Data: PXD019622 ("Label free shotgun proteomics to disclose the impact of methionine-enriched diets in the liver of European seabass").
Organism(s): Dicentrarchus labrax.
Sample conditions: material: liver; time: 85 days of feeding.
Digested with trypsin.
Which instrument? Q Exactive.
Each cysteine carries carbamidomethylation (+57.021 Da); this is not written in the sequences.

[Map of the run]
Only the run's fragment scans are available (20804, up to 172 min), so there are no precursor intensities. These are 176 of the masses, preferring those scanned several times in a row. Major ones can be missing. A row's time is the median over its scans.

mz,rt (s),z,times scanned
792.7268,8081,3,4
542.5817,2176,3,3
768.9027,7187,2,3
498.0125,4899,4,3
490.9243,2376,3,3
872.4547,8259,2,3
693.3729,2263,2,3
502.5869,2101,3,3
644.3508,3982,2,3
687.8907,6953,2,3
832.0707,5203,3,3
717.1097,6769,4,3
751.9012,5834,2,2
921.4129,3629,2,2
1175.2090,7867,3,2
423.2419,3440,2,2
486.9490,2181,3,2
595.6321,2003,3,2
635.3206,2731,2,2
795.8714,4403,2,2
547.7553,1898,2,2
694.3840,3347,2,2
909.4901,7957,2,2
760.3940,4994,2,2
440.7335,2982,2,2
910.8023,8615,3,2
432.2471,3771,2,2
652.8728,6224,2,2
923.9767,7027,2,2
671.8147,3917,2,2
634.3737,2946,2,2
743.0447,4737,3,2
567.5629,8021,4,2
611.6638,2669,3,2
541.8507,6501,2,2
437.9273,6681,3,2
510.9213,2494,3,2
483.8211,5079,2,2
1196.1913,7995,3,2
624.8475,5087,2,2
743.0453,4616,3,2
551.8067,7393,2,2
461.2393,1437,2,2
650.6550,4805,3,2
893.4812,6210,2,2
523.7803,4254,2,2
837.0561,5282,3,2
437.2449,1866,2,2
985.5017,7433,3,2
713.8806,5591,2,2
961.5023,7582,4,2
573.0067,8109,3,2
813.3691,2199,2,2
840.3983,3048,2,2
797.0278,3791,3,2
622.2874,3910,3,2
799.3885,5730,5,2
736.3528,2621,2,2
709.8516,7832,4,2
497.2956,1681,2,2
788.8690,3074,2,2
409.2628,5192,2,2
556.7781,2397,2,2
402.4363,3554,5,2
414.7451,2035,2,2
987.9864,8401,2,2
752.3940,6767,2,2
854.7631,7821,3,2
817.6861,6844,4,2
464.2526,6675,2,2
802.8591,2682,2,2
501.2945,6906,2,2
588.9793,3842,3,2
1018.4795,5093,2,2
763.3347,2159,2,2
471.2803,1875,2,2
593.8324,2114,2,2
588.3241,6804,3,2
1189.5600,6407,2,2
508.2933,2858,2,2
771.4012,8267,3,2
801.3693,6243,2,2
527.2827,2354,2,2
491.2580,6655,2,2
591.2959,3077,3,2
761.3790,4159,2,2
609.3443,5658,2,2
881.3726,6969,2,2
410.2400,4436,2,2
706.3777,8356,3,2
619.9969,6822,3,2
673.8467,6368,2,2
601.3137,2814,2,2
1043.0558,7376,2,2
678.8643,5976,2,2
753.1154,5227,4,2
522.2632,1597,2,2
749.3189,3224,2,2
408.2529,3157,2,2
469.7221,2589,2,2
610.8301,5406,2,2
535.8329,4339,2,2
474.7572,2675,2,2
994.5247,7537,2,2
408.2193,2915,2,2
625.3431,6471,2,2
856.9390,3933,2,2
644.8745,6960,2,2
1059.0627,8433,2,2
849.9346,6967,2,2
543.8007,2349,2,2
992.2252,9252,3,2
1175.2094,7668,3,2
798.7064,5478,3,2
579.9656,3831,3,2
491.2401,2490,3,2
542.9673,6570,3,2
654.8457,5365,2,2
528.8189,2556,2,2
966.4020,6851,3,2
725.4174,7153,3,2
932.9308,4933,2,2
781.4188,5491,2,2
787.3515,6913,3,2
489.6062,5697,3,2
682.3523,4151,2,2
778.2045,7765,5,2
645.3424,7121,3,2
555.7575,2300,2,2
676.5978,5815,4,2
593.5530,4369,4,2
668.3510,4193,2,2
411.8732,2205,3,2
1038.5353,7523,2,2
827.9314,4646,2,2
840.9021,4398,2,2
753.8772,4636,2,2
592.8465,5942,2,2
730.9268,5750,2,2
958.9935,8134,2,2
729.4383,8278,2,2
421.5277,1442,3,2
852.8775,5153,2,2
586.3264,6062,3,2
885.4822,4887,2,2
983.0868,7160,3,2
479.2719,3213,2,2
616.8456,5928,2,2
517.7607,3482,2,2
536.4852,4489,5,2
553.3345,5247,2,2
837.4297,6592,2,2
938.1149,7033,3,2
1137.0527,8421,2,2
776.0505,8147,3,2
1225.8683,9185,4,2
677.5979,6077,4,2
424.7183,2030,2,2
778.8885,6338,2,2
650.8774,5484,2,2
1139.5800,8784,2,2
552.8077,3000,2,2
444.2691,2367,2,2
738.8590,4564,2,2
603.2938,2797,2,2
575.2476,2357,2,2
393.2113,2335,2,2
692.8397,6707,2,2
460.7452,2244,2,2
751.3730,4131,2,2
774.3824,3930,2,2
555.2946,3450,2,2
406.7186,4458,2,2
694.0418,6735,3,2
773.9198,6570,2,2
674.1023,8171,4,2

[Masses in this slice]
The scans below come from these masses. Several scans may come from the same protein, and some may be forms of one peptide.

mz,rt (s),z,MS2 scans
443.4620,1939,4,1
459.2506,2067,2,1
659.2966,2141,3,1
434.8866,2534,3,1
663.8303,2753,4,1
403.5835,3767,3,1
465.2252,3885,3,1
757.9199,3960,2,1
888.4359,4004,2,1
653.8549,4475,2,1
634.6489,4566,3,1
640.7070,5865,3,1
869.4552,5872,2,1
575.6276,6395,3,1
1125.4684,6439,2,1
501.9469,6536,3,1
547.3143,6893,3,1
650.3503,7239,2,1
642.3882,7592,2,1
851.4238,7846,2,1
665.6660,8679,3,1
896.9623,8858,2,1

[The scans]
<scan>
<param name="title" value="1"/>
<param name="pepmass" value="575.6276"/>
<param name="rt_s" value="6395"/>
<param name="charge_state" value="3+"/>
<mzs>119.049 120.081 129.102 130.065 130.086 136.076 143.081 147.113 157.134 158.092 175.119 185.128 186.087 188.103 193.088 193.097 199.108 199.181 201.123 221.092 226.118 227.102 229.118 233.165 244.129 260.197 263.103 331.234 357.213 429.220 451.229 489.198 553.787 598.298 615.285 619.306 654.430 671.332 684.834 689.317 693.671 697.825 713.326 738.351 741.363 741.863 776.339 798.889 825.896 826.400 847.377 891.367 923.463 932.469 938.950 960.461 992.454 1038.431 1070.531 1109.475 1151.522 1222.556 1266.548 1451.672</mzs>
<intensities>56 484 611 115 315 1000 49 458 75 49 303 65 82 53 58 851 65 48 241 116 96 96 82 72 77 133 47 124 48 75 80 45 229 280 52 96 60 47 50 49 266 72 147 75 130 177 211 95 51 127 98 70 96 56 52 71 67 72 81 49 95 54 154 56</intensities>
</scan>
Peak annotations: y1 147.113; y2 260.197; y3 331.234; y9^2+ 553.787; y11^2+ 684.834; y13^2+ 798.889; b2 244.129; b3 357.213; b5 619.306; b11^2+ 697.825; y1-H2O 129.102; y1-NH3 130.086; b2-H2O 226.118; b2-NH3 227.102; b11-NH3^2+ 689.317; int. PFED 489.198; Imm-F 120.081
Candidate: KDLFDMRPFEDALK
Est. probability: 99%

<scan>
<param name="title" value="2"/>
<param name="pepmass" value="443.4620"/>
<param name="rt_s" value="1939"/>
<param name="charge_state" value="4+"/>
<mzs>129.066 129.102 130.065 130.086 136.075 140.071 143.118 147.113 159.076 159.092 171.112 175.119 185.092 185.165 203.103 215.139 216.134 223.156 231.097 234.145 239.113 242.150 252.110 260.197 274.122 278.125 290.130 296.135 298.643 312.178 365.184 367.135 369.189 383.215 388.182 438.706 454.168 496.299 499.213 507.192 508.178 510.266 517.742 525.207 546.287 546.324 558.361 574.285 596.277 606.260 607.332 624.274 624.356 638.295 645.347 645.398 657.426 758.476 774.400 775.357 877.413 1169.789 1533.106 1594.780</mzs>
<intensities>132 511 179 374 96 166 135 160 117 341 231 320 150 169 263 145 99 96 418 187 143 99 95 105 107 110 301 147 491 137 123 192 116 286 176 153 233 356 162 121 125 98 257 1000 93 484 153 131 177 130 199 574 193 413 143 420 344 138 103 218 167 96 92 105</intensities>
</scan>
Peak annotations: y1 147.113; y2 234.145; y3 365.184; y5 638.295; y6 775.357; y6^2+ 388.182; y7^2+ 438.706; y9^2+ 517.742; y10^2+ 574.285; b2 159.076; b3 296.135; b5 525.207; b6 624.274; y1-H2O 129.102; y1-NH3 130.086; y2-H2O 216.134; b3-H2O 278.125; b5-H2O 507.192; b5-NH3 508.178; b6-H2O 606.260; b9-H2O 877.413; a6 596.277; int. HND 367.135; int. SHND 454.168
Candidate: ASHNDVIGTTHLCMSK
Est. probability: 99%

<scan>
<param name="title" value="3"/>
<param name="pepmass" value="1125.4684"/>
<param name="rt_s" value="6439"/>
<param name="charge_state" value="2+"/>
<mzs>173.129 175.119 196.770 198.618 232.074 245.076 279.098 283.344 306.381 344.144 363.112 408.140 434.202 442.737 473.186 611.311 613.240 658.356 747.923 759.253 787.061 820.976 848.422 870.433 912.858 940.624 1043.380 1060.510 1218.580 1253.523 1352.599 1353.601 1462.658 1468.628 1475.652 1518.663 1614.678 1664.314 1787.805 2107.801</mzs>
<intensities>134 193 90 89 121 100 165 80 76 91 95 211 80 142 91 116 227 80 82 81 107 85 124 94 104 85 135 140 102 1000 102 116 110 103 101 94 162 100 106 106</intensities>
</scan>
Peak annotations: y1 175.119; y4 613.240; y9 1043.380; y11 1253.523; y12 1352.599; y14 1614.678; b2 279.098; b3 408.140; int. DE 245.076; int. DEV 344.144; int. DEVE 473.186; y12 isotope 1353.601
Candidate: YDEVEFDVPIGSNGDCYDR
Est. probability: 90%

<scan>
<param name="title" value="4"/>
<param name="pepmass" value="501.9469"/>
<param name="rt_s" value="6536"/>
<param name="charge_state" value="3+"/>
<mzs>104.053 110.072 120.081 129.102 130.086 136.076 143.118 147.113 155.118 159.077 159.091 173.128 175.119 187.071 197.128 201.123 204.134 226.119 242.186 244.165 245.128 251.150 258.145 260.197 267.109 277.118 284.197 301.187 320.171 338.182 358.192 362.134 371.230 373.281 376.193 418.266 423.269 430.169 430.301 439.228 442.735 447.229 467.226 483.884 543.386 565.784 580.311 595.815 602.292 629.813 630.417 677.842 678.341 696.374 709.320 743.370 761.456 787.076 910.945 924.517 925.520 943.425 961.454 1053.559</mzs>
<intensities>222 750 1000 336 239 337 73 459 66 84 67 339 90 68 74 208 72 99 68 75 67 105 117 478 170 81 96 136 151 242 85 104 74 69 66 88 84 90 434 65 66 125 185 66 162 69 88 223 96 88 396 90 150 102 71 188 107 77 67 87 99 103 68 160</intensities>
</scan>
Peak annotations: y1 147.113; y2 260.197; y3 373.281; y4 430.301; y5 543.386; y6 630.417; y7 761.456; y8 924.517; y9 1053.559; y10^2+ 595.815; b2 201.123; b5 580.311; b6 743.370; y1-H2O 129.102; y1-NH3 130.086; y2-H2O 242.186; b8-H2O 943.425; a2 173.128; int. LH 251.150; int. SLG 258.145; int. HE 267.109; int. LGL 284.197; int. SLH-H2O 320.171; int. SLH 338.182; int. SLGL 371.230; int. HEY 430.169; int. SLHE 467.226; Imm-M 104.053; Imm-H 110.072; Imm-Y 136.076; y8 isotope 925.520
Candidate: LSLHEYMSLGLLK
Est. probability: 99%

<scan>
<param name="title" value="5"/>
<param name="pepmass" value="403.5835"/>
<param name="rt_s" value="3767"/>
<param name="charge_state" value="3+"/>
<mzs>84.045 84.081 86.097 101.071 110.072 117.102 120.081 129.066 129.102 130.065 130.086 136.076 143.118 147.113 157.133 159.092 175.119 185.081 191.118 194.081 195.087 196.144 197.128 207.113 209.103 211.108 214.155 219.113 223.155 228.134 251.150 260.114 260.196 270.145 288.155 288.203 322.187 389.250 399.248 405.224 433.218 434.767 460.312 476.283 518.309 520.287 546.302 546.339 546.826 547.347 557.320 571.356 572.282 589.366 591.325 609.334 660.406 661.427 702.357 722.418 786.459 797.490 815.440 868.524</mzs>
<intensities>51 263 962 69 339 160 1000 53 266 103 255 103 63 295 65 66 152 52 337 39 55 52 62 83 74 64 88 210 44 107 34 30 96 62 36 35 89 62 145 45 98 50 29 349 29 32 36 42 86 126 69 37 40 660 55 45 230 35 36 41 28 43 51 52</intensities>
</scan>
Peak annotations: y1 147.113; y2 260.196; y4 460.312; y5 547.347; y7 797.490; y7^2+ 399.248; y8 868.524; y8^2+ 434.767; b2 228.134; y1-H2O 129.102; y1-NH3 130.086; y10-H2O^2+ 546.339; y10-NH3^2+ 546.826; b2-NH3 211.108; int. ISS-H2O 270.145; int. ISS 288.155; int. IAH 322.187; Imm-Q-NH3 84.045; Imm-K-NH3 84.081; Imm-L/I 86.097; Imm-Q 101.071; Imm-H 110.072
Candidate: VQIAHISSLIK
Est. probability: 99%
Apparently also in the isolation window: FALSTLR, charge 2, m/z 404.24; its peaks: y1 175.119; b2 219.113; y2 288.203; y3 389.250; y4 476.283; y5 589.366; y6 660.406

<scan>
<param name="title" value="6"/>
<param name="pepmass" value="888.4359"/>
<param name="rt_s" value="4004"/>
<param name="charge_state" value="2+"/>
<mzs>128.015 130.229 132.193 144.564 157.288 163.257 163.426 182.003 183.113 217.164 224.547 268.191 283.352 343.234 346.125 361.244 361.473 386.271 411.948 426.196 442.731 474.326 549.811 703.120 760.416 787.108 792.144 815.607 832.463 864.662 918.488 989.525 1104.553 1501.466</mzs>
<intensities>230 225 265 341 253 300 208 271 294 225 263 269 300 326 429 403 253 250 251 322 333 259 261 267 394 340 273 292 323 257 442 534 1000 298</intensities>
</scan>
Peak annotations: y3 361.244; y4 474.326; y7 760.416; y9 918.488; y10 989.525; y11 1104.553; y3-H2O 343.234; b2-H2O 183.113; int. SEE 346.125
Candidate: LSEENVDASAGNDILTK
Est. probability: 90%

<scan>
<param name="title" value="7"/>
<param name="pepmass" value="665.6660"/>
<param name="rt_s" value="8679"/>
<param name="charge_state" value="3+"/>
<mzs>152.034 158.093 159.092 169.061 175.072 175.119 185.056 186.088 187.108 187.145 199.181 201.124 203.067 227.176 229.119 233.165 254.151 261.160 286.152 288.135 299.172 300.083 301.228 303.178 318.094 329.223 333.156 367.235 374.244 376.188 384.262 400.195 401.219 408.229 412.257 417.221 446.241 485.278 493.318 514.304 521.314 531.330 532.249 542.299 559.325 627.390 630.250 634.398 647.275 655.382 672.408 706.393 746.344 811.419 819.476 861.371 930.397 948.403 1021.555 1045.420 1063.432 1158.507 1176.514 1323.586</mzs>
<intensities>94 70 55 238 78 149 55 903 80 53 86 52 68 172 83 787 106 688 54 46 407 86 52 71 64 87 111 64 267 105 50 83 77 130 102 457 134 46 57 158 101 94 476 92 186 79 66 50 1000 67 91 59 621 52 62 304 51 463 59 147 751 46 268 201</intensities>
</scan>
Peak annotations: y1 175.119; y2 303.178; y3 417.221; y4 532.249; y5 647.275; y6 746.344; y7 861.371; y8 948.403; y9 1063.432; y10 1176.514; y11 1323.586; b2 186.088; b3 299.172; b4 412.257; b5 559.325; b6 672.408; b7 819.476; y2-NH3 286.152; y3-NH3 400.195; y5-NH3 630.250; y8-H2O 930.397; y9-H2O 1045.420; y10-H2O 1158.507; b2-NH3 169.061; b5-NH3 542.299; b6-NH3 655.382; a2 158.093; a4 384.262; a5 531.330; int. DS-CO 175.072; int. DS-H2O 185.056; int. IL-CO 199.181; int. ID-CO 201.124; int. DS 203.067; int. IL 227.176; int. ID 229.119; int. LF-CO 233.165; int. LF 261.160; int. DSD-H2O 300.083; int. DSD 318.094; int. ILF 374.244; int. FID 376.188; int. FIF 408.229; int. LFIF 521.314
Candidate: GQILFIFIDSDVDDNQR
Est. probability: 99%

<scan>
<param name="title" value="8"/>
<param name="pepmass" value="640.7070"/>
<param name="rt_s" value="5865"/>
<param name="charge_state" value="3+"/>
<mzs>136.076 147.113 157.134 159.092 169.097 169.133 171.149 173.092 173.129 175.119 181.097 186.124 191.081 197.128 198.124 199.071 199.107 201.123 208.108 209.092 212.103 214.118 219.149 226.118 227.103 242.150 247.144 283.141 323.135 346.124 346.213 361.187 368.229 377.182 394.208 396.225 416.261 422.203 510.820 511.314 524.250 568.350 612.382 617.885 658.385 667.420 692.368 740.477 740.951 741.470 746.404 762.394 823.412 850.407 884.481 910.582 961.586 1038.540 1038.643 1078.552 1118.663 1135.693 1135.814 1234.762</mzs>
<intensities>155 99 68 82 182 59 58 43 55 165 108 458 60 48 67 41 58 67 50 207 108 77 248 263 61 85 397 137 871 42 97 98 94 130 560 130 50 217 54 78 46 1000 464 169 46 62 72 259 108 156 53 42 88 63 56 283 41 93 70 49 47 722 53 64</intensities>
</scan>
Peak annotations: y1 175.119; y3 416.261; y5 612.382; y6 740.477; y8 910.582; y9 1038.643; y10 1135.693; y10^2+ 568.350; y11 1234.762; y11^2+ 617.885; y12^2+ 667.420; y13^2+ 740.951; b2 227.103; y9-NH3^2+ 511.314; y10-NH3 1118.663; b2-H2O 209.092; b3-H2O 323.135; b4-H2O 422.203; a2 199.107; int. VP-CO 169.133; int. NV-CO 186.124; int. VP 197.128; int. PQ-CO 198.124; int. PN 212.103; int. NV 214.118; int. VF-CO 219.149; int. PQ 226.118; int. LQ 242.150; int. VF 247.144; int. PQG 283.141; int. VFV 346.213; int. NVF 361.187; int. PQGI 396.225
Candidate: EPNVFVVPQGIKPVLQR
Est. probability: 99%

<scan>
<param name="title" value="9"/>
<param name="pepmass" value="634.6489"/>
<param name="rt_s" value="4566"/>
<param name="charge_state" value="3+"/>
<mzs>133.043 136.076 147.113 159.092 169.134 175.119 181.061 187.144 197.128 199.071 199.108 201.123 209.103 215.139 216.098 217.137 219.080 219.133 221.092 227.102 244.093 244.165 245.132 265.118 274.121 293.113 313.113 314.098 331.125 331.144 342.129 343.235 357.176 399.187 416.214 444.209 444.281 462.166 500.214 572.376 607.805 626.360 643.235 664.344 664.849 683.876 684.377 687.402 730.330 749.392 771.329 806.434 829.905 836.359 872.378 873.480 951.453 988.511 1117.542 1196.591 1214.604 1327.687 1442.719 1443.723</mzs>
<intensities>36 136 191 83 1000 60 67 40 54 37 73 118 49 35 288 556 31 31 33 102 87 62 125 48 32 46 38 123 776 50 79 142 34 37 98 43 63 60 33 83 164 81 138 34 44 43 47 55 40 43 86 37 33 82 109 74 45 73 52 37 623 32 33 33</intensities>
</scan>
Peak annotations: y1 147.113; y3 343.235; y4 444.281; y5 572.376; y6 687.402; y7 873.480; y8 988.511; y9 1117.542; y10 1214.604; y10^2+ 607.805; y11 1327.687; y11^2+ 664.344; y12 1442.719; b2 245.132; y10-H2O 1196.591; a2 217.137; int. SQD-H2O 313.113; int. SQD 331.125; int. PED 342.129; int. QDI 357.176; int. SQDI 444.209; int. MSQD 462.166; int. PEDWD 643.235; int. PEDWDK 771.329; Imm-W 159.092; y11^2+ isotope 664.849; y12 isotope 1443.723
Candidate: LMSQDIPEDWDKTPVK
Est. probability: 99%

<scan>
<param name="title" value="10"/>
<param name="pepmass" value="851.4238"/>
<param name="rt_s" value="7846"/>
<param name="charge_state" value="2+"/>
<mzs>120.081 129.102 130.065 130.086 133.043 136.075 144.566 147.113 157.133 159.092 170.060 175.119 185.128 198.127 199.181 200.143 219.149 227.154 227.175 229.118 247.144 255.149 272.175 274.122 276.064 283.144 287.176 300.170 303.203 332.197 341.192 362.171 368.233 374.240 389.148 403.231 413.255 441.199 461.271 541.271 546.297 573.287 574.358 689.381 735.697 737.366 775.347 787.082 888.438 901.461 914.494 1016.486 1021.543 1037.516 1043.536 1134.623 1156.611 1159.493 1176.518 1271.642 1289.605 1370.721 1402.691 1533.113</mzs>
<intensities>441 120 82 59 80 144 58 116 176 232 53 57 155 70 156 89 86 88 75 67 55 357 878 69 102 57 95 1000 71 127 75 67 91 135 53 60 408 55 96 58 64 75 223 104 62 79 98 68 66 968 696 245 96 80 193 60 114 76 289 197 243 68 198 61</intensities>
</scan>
Peak annotations: y1 147.113; y3 303.203; y4 374.240; y5 461.271; y6 574.358; y7 689.381; y9 901.461; y10 1016.486; y11 1176.518; y12 1289.605; y13 1402.691; b2 300.170; b3 413.255; y1-H2O 129.102; y1-NH3 130.086; y11-NH3 1159.493; a2 272.175; int. LL-CO 199.181; int. LL 227.175; int. DL 229.118; int. LC 274.122; int. CD 276.064; int. LCD 389.148; int. PDDL 441.199; Imm-C(cam) 133.043; Imm-W 159.092
Candidate: WLLLCDPDDLSAGVK
Est. probability: 90%

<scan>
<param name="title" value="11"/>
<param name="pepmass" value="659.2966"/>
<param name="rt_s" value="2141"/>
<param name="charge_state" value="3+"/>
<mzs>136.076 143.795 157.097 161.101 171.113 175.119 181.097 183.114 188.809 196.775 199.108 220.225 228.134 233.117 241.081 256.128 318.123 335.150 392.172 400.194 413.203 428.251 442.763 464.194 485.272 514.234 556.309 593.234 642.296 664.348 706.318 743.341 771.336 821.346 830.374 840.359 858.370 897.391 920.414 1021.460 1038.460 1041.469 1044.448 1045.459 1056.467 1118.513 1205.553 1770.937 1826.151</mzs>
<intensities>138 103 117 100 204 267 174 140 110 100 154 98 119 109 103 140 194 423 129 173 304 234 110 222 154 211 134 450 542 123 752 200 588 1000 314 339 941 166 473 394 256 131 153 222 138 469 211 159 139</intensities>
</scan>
Peak annotations: y1 175.119; y2 335.150; y3 464.194; y4 593.234; y5 706.318; y6 821.346; y7 920.414; y8 1021.460; y9 1118.513; y10 1205.553; b3 400.194; b4 514.234; b5 642.296; b6 771.336; b7 858.370; b9 1056.467; y2-NH3 318.123; b7-H2O 840.359; b9-H2O 1038.460; a6 743.341; a7 830.374; int. PT-CO 171.113; int. PT-H2O 181.097; int. PT 199.108; int. PTVD 413.203
Candidate: RNENQESPTVDLEECR
Est. probability: 99%

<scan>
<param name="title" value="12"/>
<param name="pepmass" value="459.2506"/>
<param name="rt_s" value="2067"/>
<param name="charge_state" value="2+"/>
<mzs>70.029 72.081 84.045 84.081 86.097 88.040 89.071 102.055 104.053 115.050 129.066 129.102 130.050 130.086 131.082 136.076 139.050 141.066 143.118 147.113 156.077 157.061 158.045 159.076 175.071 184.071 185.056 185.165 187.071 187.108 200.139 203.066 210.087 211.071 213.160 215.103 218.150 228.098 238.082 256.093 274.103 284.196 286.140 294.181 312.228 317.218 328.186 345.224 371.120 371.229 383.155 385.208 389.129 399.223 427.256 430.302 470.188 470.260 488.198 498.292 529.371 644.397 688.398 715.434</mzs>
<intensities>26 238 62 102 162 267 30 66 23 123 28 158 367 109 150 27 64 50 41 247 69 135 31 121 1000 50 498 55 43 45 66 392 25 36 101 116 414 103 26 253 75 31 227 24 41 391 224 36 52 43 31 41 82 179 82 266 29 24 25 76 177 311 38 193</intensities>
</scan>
Peak annotations: y1 147.113; y2 218.150; y3 317.218; y4 430.302; y5 529.371; y6 644.397; y7 715.434; b2 203.066; b3 274.103; b4 389.129; b5 488.198; y1-H2O 129.102; y1-NH3 130.086; y2-H2O 200.139; b2-H2O 185.056; b3-H2O 256.093; b4-H2O 371.120; b5-H2O 470.188; a1 88.040; a2 175.071; int. SA-CO 131.082; int. SA-H2O 141.066; int. SA 159.076; int. VI-CO 185.165; int. AD 187.071; int. DV-CO 187.108; int. VI 213.160; int. DV 215.103; int. IVA 284.196; int. ADV 286.140; int. VIV 312.228; int. DVI 328.186; int. ADVI 399.223; int. DVIV 427.256; Imm-V 72.081; Imm-K-NH3 84.081; Imm-L/I 86.097
Candidate: DSADVIVAK
Est. probability: 99%

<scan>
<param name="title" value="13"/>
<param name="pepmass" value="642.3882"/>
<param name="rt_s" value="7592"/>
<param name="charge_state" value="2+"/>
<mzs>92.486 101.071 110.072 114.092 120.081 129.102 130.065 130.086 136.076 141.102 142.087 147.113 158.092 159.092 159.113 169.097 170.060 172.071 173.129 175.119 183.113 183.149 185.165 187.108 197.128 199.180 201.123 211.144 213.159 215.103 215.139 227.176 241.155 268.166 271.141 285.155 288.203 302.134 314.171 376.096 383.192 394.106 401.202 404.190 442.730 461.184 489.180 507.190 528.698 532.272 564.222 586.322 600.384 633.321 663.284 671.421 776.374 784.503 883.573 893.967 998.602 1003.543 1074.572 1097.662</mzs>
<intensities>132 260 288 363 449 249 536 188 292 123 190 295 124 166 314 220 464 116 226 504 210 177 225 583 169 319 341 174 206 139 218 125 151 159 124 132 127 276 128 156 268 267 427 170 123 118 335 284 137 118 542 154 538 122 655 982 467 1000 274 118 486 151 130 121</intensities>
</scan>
Peak annotations: y1 175.119; y2 288.203; y5 600.384; y6 671.421; y7 784.503; y8 883.573; y9 998.602; y10 1097.662; b2 187.108; b4 401.202; y1-NH3 158.092; b2-H2O 169.097; b3-H2O 268.166; b4-H2O 383.192; a2 159.113; int. AAQ 271.141; int. SVD 302.134; int. VDV 314.171; Imm-Q 101.071
Candidate: VSVDVIAAQLLR
Est. probability: 99%

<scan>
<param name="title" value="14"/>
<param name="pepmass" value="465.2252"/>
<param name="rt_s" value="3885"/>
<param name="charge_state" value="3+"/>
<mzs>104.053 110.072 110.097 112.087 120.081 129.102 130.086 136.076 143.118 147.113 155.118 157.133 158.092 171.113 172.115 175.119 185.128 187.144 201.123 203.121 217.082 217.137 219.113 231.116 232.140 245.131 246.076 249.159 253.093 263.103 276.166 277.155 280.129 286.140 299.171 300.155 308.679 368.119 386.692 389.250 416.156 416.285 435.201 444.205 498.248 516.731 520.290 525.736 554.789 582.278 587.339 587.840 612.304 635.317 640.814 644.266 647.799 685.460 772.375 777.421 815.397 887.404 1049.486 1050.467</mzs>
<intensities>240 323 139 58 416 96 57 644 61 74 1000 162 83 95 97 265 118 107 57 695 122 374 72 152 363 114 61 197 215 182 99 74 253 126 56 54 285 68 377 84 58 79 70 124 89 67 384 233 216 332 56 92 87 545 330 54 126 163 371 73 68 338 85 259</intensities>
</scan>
Peak annotations: y1 175.119; y2 276.166; y3 389.250; y4 520.290; y5 635.317; y6 772.375; y6^2+ 386.692; y7 887.404; y7^2+ 444.205; y8 1050.467; y8^2+ 525.736; y9^2+ 582.278; y10^2+ 647.799; b2 231.116; y1-NH3 158.092; y7-H2O^2+ 435.201; y8-H2O^2+ 516.731; a2 203.121; int. ML-CO 217.137; int. ML 245.131; int. LY-CO 249.159; int. DH 253.093; int. LY 277.155; int. DHD 368.119; int. YDH 416.156; Imm-M 104.053; Imm-H 110.072; Imm-R-NH3 112.087; Imm-Y 136.076
Candidate: VMLYDHDMLTR
Est. probability: 99%

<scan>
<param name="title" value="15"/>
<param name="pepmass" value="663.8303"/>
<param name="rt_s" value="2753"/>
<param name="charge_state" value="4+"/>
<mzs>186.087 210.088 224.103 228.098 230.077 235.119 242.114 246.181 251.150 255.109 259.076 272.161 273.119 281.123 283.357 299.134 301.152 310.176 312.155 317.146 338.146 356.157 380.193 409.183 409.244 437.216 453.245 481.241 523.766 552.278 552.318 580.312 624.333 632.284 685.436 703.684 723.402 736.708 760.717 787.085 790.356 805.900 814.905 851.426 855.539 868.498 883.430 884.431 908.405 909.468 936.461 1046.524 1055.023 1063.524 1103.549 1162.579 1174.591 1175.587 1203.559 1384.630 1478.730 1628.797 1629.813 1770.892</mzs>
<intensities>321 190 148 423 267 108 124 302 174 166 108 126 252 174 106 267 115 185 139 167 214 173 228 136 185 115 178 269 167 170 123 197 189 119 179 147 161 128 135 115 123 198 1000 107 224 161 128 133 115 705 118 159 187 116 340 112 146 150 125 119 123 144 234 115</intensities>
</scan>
Peak annotations: none made
Candidate: unidentified

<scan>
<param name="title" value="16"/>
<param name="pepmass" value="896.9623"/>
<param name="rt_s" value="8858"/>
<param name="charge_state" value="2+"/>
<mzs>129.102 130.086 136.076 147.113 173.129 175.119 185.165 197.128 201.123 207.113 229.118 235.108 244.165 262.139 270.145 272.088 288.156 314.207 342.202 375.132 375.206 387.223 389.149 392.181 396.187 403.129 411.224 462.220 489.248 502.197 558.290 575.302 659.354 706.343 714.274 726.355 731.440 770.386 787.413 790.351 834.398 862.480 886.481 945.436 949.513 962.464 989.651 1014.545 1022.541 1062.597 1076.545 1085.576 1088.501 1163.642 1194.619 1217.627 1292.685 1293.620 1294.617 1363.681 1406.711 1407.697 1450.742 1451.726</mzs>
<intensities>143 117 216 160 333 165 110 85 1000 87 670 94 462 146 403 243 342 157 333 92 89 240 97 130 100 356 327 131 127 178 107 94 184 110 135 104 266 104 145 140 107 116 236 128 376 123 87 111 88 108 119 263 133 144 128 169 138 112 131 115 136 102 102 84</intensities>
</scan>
Peak annotations: y1 147.113; y2 262.139; y4 462.220; y5 575.302; y6 706.343; y7 834.398; y8 962.464; y11 1293.620; y12 1406.711; b3 288.156; b4 387.223; y1-H2O 129.102; y1-NH3 130.086; y8-NH3 945.436; b3-H2O 270.145; y11 isotope 1294.617
Candidate: SSLVLSMLQQMLAEDK
Est. probability: 99%
Apparently also in the isolation window: DILSFMAQVQGLNMPK, charge 2, m/z 896.46; its peaks: b2 229.118; y2 244.165; b3 342.202; y3 375.206; y4 489.248; y6 659.354; y7 787.413; y8 886.481; y9 1014.545; y10 1085.576; y12 1363.681

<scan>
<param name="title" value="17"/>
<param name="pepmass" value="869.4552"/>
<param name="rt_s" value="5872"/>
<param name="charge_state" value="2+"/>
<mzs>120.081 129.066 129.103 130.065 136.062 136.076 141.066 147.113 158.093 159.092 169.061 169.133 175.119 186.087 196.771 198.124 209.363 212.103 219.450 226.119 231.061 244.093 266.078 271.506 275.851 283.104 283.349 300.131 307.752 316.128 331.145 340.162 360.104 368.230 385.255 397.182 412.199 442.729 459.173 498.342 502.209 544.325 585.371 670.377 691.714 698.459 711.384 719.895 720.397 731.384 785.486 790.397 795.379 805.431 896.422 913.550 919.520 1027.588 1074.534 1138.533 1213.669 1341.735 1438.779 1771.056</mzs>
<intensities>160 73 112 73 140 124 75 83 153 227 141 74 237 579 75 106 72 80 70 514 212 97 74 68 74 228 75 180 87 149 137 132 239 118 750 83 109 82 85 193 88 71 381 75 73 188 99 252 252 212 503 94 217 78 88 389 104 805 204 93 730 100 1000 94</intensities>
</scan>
Peak annotations: y1 175.119; y3 385.255; y4 498.342; y5 585.371; y6 698.459; y7 785.486; y8 913.550; y9 1027.588; y10 1213.669; y11 1341.735; y12 1438.779; y12^2+ 719.895; b2 186.087; b3 300.131; b4 397.182; y3-NH3 368.230; y12-NH3^2+ 711.384; b2-NH3 169.061; b3-NH3 283.104; a2 158.093; int. PQ-CO 198.124; int. NP 212.103; int. PQ 226.119; int. NPQ 340.162; int. PQW 412.199; Imm-W 159.092; y12^2+ isotope 720.397
Candidate: NANPQWNQSLSLPIR
Est. probability: 99%

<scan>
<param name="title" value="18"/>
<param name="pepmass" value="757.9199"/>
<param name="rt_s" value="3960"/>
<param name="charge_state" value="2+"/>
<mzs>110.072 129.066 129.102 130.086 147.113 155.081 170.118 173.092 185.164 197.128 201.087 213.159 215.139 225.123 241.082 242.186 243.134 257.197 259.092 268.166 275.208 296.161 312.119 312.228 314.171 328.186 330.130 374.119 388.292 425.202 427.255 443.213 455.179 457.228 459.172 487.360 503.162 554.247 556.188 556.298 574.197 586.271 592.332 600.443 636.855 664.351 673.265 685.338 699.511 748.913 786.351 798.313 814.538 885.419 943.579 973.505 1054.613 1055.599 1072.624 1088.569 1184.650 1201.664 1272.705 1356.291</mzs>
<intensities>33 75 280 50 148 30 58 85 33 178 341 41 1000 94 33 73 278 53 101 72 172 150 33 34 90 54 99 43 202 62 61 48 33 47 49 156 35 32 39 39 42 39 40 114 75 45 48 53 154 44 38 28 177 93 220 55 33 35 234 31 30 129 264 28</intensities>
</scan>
Peak annotations: y1 147.113; y2 275.208; y3 388.292; y4 487.360; y5 600.443; y6 699.511; y7 814.538; y8 943.579; y9 1072.624; y10 1201.664; y11 1272.705; y11^2+ 636.855; b2 243.134; b3 314.171; b4 443.213; y1-H2O 129.102; y1-NH3 130.086; y2-H2O 257.197; y9-H2O 1054.613; y9-NH3 1055.599; y10-NH3 1184.650; y10-H2O^2+ 592.332; b2-H2O 225.123; b3-H2O 296.161; b4-H2O 425.202; b5-H2O 554.247; b7-H2O 798.313; a2 215.139; prec-H2O^2+ 748.913; int. AE-CO 173.092; int. VL-CO 185.164; int. AE 201.087; int. VL 213.159; int. EE-H2O 241.082; int. LK 242.186; int. EE 259.092; int. AEE-H2O 312.119; int. VLV 312.228; int. DVL 328.186; int. AEE 330.130; int. EED 374.119; int. DVLV 427.255; int. EDVL 457.228; int. AEEE 459.172; int. EEED 503.162
Candidate: EIAEEEDVLVLKK
Est. probability: 99%

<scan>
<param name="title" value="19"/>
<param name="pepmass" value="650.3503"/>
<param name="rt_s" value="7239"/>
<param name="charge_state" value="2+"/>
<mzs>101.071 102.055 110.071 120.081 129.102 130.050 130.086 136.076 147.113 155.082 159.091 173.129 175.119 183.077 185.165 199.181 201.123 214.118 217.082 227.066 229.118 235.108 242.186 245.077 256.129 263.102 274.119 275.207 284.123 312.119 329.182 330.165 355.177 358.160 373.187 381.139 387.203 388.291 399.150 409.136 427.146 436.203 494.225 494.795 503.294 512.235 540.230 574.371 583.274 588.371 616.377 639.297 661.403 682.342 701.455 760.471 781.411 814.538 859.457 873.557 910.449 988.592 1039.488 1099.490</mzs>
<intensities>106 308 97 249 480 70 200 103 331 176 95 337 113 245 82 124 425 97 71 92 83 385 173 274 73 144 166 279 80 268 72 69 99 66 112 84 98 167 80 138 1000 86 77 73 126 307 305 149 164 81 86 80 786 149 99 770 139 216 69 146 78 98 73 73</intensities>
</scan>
Peak annotations: y1 147.113; y2 275.207; y3 388.291; y4 574.371; y5 661.403; y6 760.471; y7 873.557; y8^2+ 494.795; b2 183.077; b3 312.119; b4 427.146; b5 540.230; b6 639.297; y1-H2O 129.102; y1-NH3 130.086; b4-H2O 409.136; a2 155.082; a3 284.123; a4 399.150; a5 512.235; int. DI-CO 201.123; int. ED-CO 217.082; int. ED-H2O 227.066; int. DI 229.118; int. LK 242.186; int. ED 245.077; int. SW 274.119; int. VSW-H2O 355.177; int. EDI 358.160; int. VSW 373.187; int. SWL 387.203; Imm-Q 101.071; Imm-E 102.055; Imm-W 159.091
Candidate: [Gln->pyro-Glu]-QAEDIVSWLKK
Est. probability: 99%

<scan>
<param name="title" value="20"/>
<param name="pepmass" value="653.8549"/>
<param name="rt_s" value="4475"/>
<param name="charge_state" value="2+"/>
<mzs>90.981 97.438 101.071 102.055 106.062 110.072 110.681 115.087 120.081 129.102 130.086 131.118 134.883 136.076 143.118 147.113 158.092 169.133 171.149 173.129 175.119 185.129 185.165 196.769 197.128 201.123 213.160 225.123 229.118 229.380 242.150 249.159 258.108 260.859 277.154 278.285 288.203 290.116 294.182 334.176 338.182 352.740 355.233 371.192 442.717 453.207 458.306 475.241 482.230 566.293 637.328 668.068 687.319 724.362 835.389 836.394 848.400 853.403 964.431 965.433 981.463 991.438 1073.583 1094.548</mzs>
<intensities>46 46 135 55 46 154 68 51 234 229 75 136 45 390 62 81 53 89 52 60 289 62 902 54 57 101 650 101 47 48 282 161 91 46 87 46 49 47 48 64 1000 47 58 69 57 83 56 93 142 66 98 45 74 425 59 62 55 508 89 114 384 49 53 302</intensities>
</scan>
Peak annotations: y1 175.119; y2 338.182; y3 453.207; y4 566.293; y5 637.328; y6 724.362; y7 853.403; y8 981.463; y9 1094.548; b2 213.160; y1-NH3 158.092; y7-H2O 835.389; y8-NH3 964.431; y8-H2O^2+ 482.230; a2 185.165; int. AL 185.129; int. LD-CO 201.123; int. LD 229.118; int. LQ 242.150; int. QE 258.108; int. ILQ 355.233; int. LQE 371.192; Imm-Q 101.071; Imm-E 102.055; Imm-Y 136.076; y7-H2O isotope 836.394
Candidate: VILQESALDYR
Est. probability: 99%

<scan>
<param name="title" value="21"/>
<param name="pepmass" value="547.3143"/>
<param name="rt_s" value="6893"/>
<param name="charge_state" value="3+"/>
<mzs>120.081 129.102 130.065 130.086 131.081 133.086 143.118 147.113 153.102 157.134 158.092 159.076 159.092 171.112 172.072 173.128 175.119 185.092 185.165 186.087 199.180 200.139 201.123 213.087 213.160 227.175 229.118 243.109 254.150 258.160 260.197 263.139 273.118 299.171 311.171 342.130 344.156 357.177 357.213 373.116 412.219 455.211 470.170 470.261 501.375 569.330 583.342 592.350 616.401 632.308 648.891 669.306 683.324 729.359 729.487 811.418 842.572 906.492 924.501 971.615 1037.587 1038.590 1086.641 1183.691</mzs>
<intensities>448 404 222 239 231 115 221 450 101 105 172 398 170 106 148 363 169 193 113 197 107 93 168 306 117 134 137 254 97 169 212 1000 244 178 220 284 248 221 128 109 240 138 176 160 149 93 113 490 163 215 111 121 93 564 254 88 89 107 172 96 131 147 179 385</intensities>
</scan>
Peak annotations: y1 147.113; y2 260.197; y4 501.375; y5 616.401; y6 729.487; y7 842.572; y8 971.615; y9 1086.641; y10 1183.691; y10^2+ 592.350; y11^2+ 648.891; b2 159.076; b3 273.118; b4 344.156; y1-H2O 129.102; y1-NH3 130.086; y10-H2O^2+ 583.342; a2 131.081; int. GNA 243.109; int. NAI 299.171; int. PDE 342.130; int. LDK 357.213; int. IPDE 455.211; int. PDELLD 683.324
Candidate: TGNAIPDELLDKLIK
Est. probability: 99%

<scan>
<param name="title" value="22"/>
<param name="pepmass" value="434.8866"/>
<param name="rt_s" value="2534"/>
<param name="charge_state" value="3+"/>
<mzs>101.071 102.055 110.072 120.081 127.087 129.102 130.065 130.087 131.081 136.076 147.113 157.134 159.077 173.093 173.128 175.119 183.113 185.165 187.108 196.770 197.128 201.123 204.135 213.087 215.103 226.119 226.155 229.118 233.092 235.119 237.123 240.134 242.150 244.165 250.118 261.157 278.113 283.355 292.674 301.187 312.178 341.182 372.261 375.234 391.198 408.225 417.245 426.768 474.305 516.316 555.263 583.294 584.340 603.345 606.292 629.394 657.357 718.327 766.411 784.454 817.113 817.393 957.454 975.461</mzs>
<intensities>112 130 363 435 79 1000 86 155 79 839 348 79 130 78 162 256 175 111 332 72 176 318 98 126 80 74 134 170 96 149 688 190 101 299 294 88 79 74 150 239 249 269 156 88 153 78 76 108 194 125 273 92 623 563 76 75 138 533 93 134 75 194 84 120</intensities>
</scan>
Peak annotations: y1 175.119; y2 312.178; y4 555.263; y5 718.327; y6 817.393; y8 975.461; b2 229.118; y8-H2O 957.454; a2 201.123; Imm-E 102.055; Imm-H 110.072; Imm-Y 136.076
Candidate: LDVGTVYNEHR
Est. probability: 99%
Apparently also in the isolation window: TYEVSLR, charge 2, m/z 434.23; its peaks: y3 375.234; y4 474.305; y5 603.345; y6 766.411

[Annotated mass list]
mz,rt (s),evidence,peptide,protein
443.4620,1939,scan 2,ASHNDVIGTTHLCMSK,dysf
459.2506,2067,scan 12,DSADVIVAK,PDI
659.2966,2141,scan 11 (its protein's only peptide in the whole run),RNENQESPTVDLEECR,rab20 (rests on one peptide)
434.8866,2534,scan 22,LDVGTVYNEHR,dysf
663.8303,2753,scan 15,unlabelled,-
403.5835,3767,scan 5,VQIAHISSLIK,PCI domain-containing protein (A0A8P4K7M0)
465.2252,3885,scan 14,VMLYDHDMLTR,dysf
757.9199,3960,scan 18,EIAEEEDVLVLKK,PDI
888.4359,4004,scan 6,LSEENVDASAGNDILTK,relch
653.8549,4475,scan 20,VILQESALDYR,glg1a
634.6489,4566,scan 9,LMSQDIPEDWDKTPVK,PDI
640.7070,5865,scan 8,EPNVFVVPQGIKPVLQR,dysf
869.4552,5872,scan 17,NANPQWNQSLSLPIR,dysf
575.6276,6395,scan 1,KDLFDMRPFEDALK,shc2
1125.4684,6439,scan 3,YDEVEFDVPIGSNGDCYDR,ndufs2
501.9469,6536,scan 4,LSLHEYMSLGLLK,SUCLA2
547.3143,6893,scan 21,TGNAIPDELLDKLIK,thop1
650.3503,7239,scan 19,[Gln->pyro-Glu]-QAEDIVSWLKK,PDI
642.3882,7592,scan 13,VSVDVIAAQLLR,relch
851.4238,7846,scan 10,WLLLCDPDDLSAGVK,dysf
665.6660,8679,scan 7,GQILFIFIDSDVDDNQR,PDI
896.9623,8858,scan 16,SSLVLSMLQQMLAEDK,relch

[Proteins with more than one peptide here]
- Scans 2, 8, 10, 14, 17 and 22: 6 peptides of Dysferlin, limb girdle muscular dystrophy 2B (autosomal recessive) (dysf, A0A8C4H4J8). These scans cover residues 323-333, 340-354, 457-471, 489-504, 1343-1359 and 1699-1709 of its 2138 residues.
- Scans 6, 13 and 16: 3 peptides of RAB11 binding and LisH domain, coiled-coil and HEAT repeat containing (relch, A0A8C4F7W5). These scans cover residues 86-97, 615-630 and 866-882 of its 1194 residues.
- Scans 7, 9, 12, 18 and 19: 5 peptides of Protein disulfide-isomerase (PDI, U3LS30). These scans cover residues 17-29, 119-129, 282-298, 353-368 and 414-422 of its 513 residues.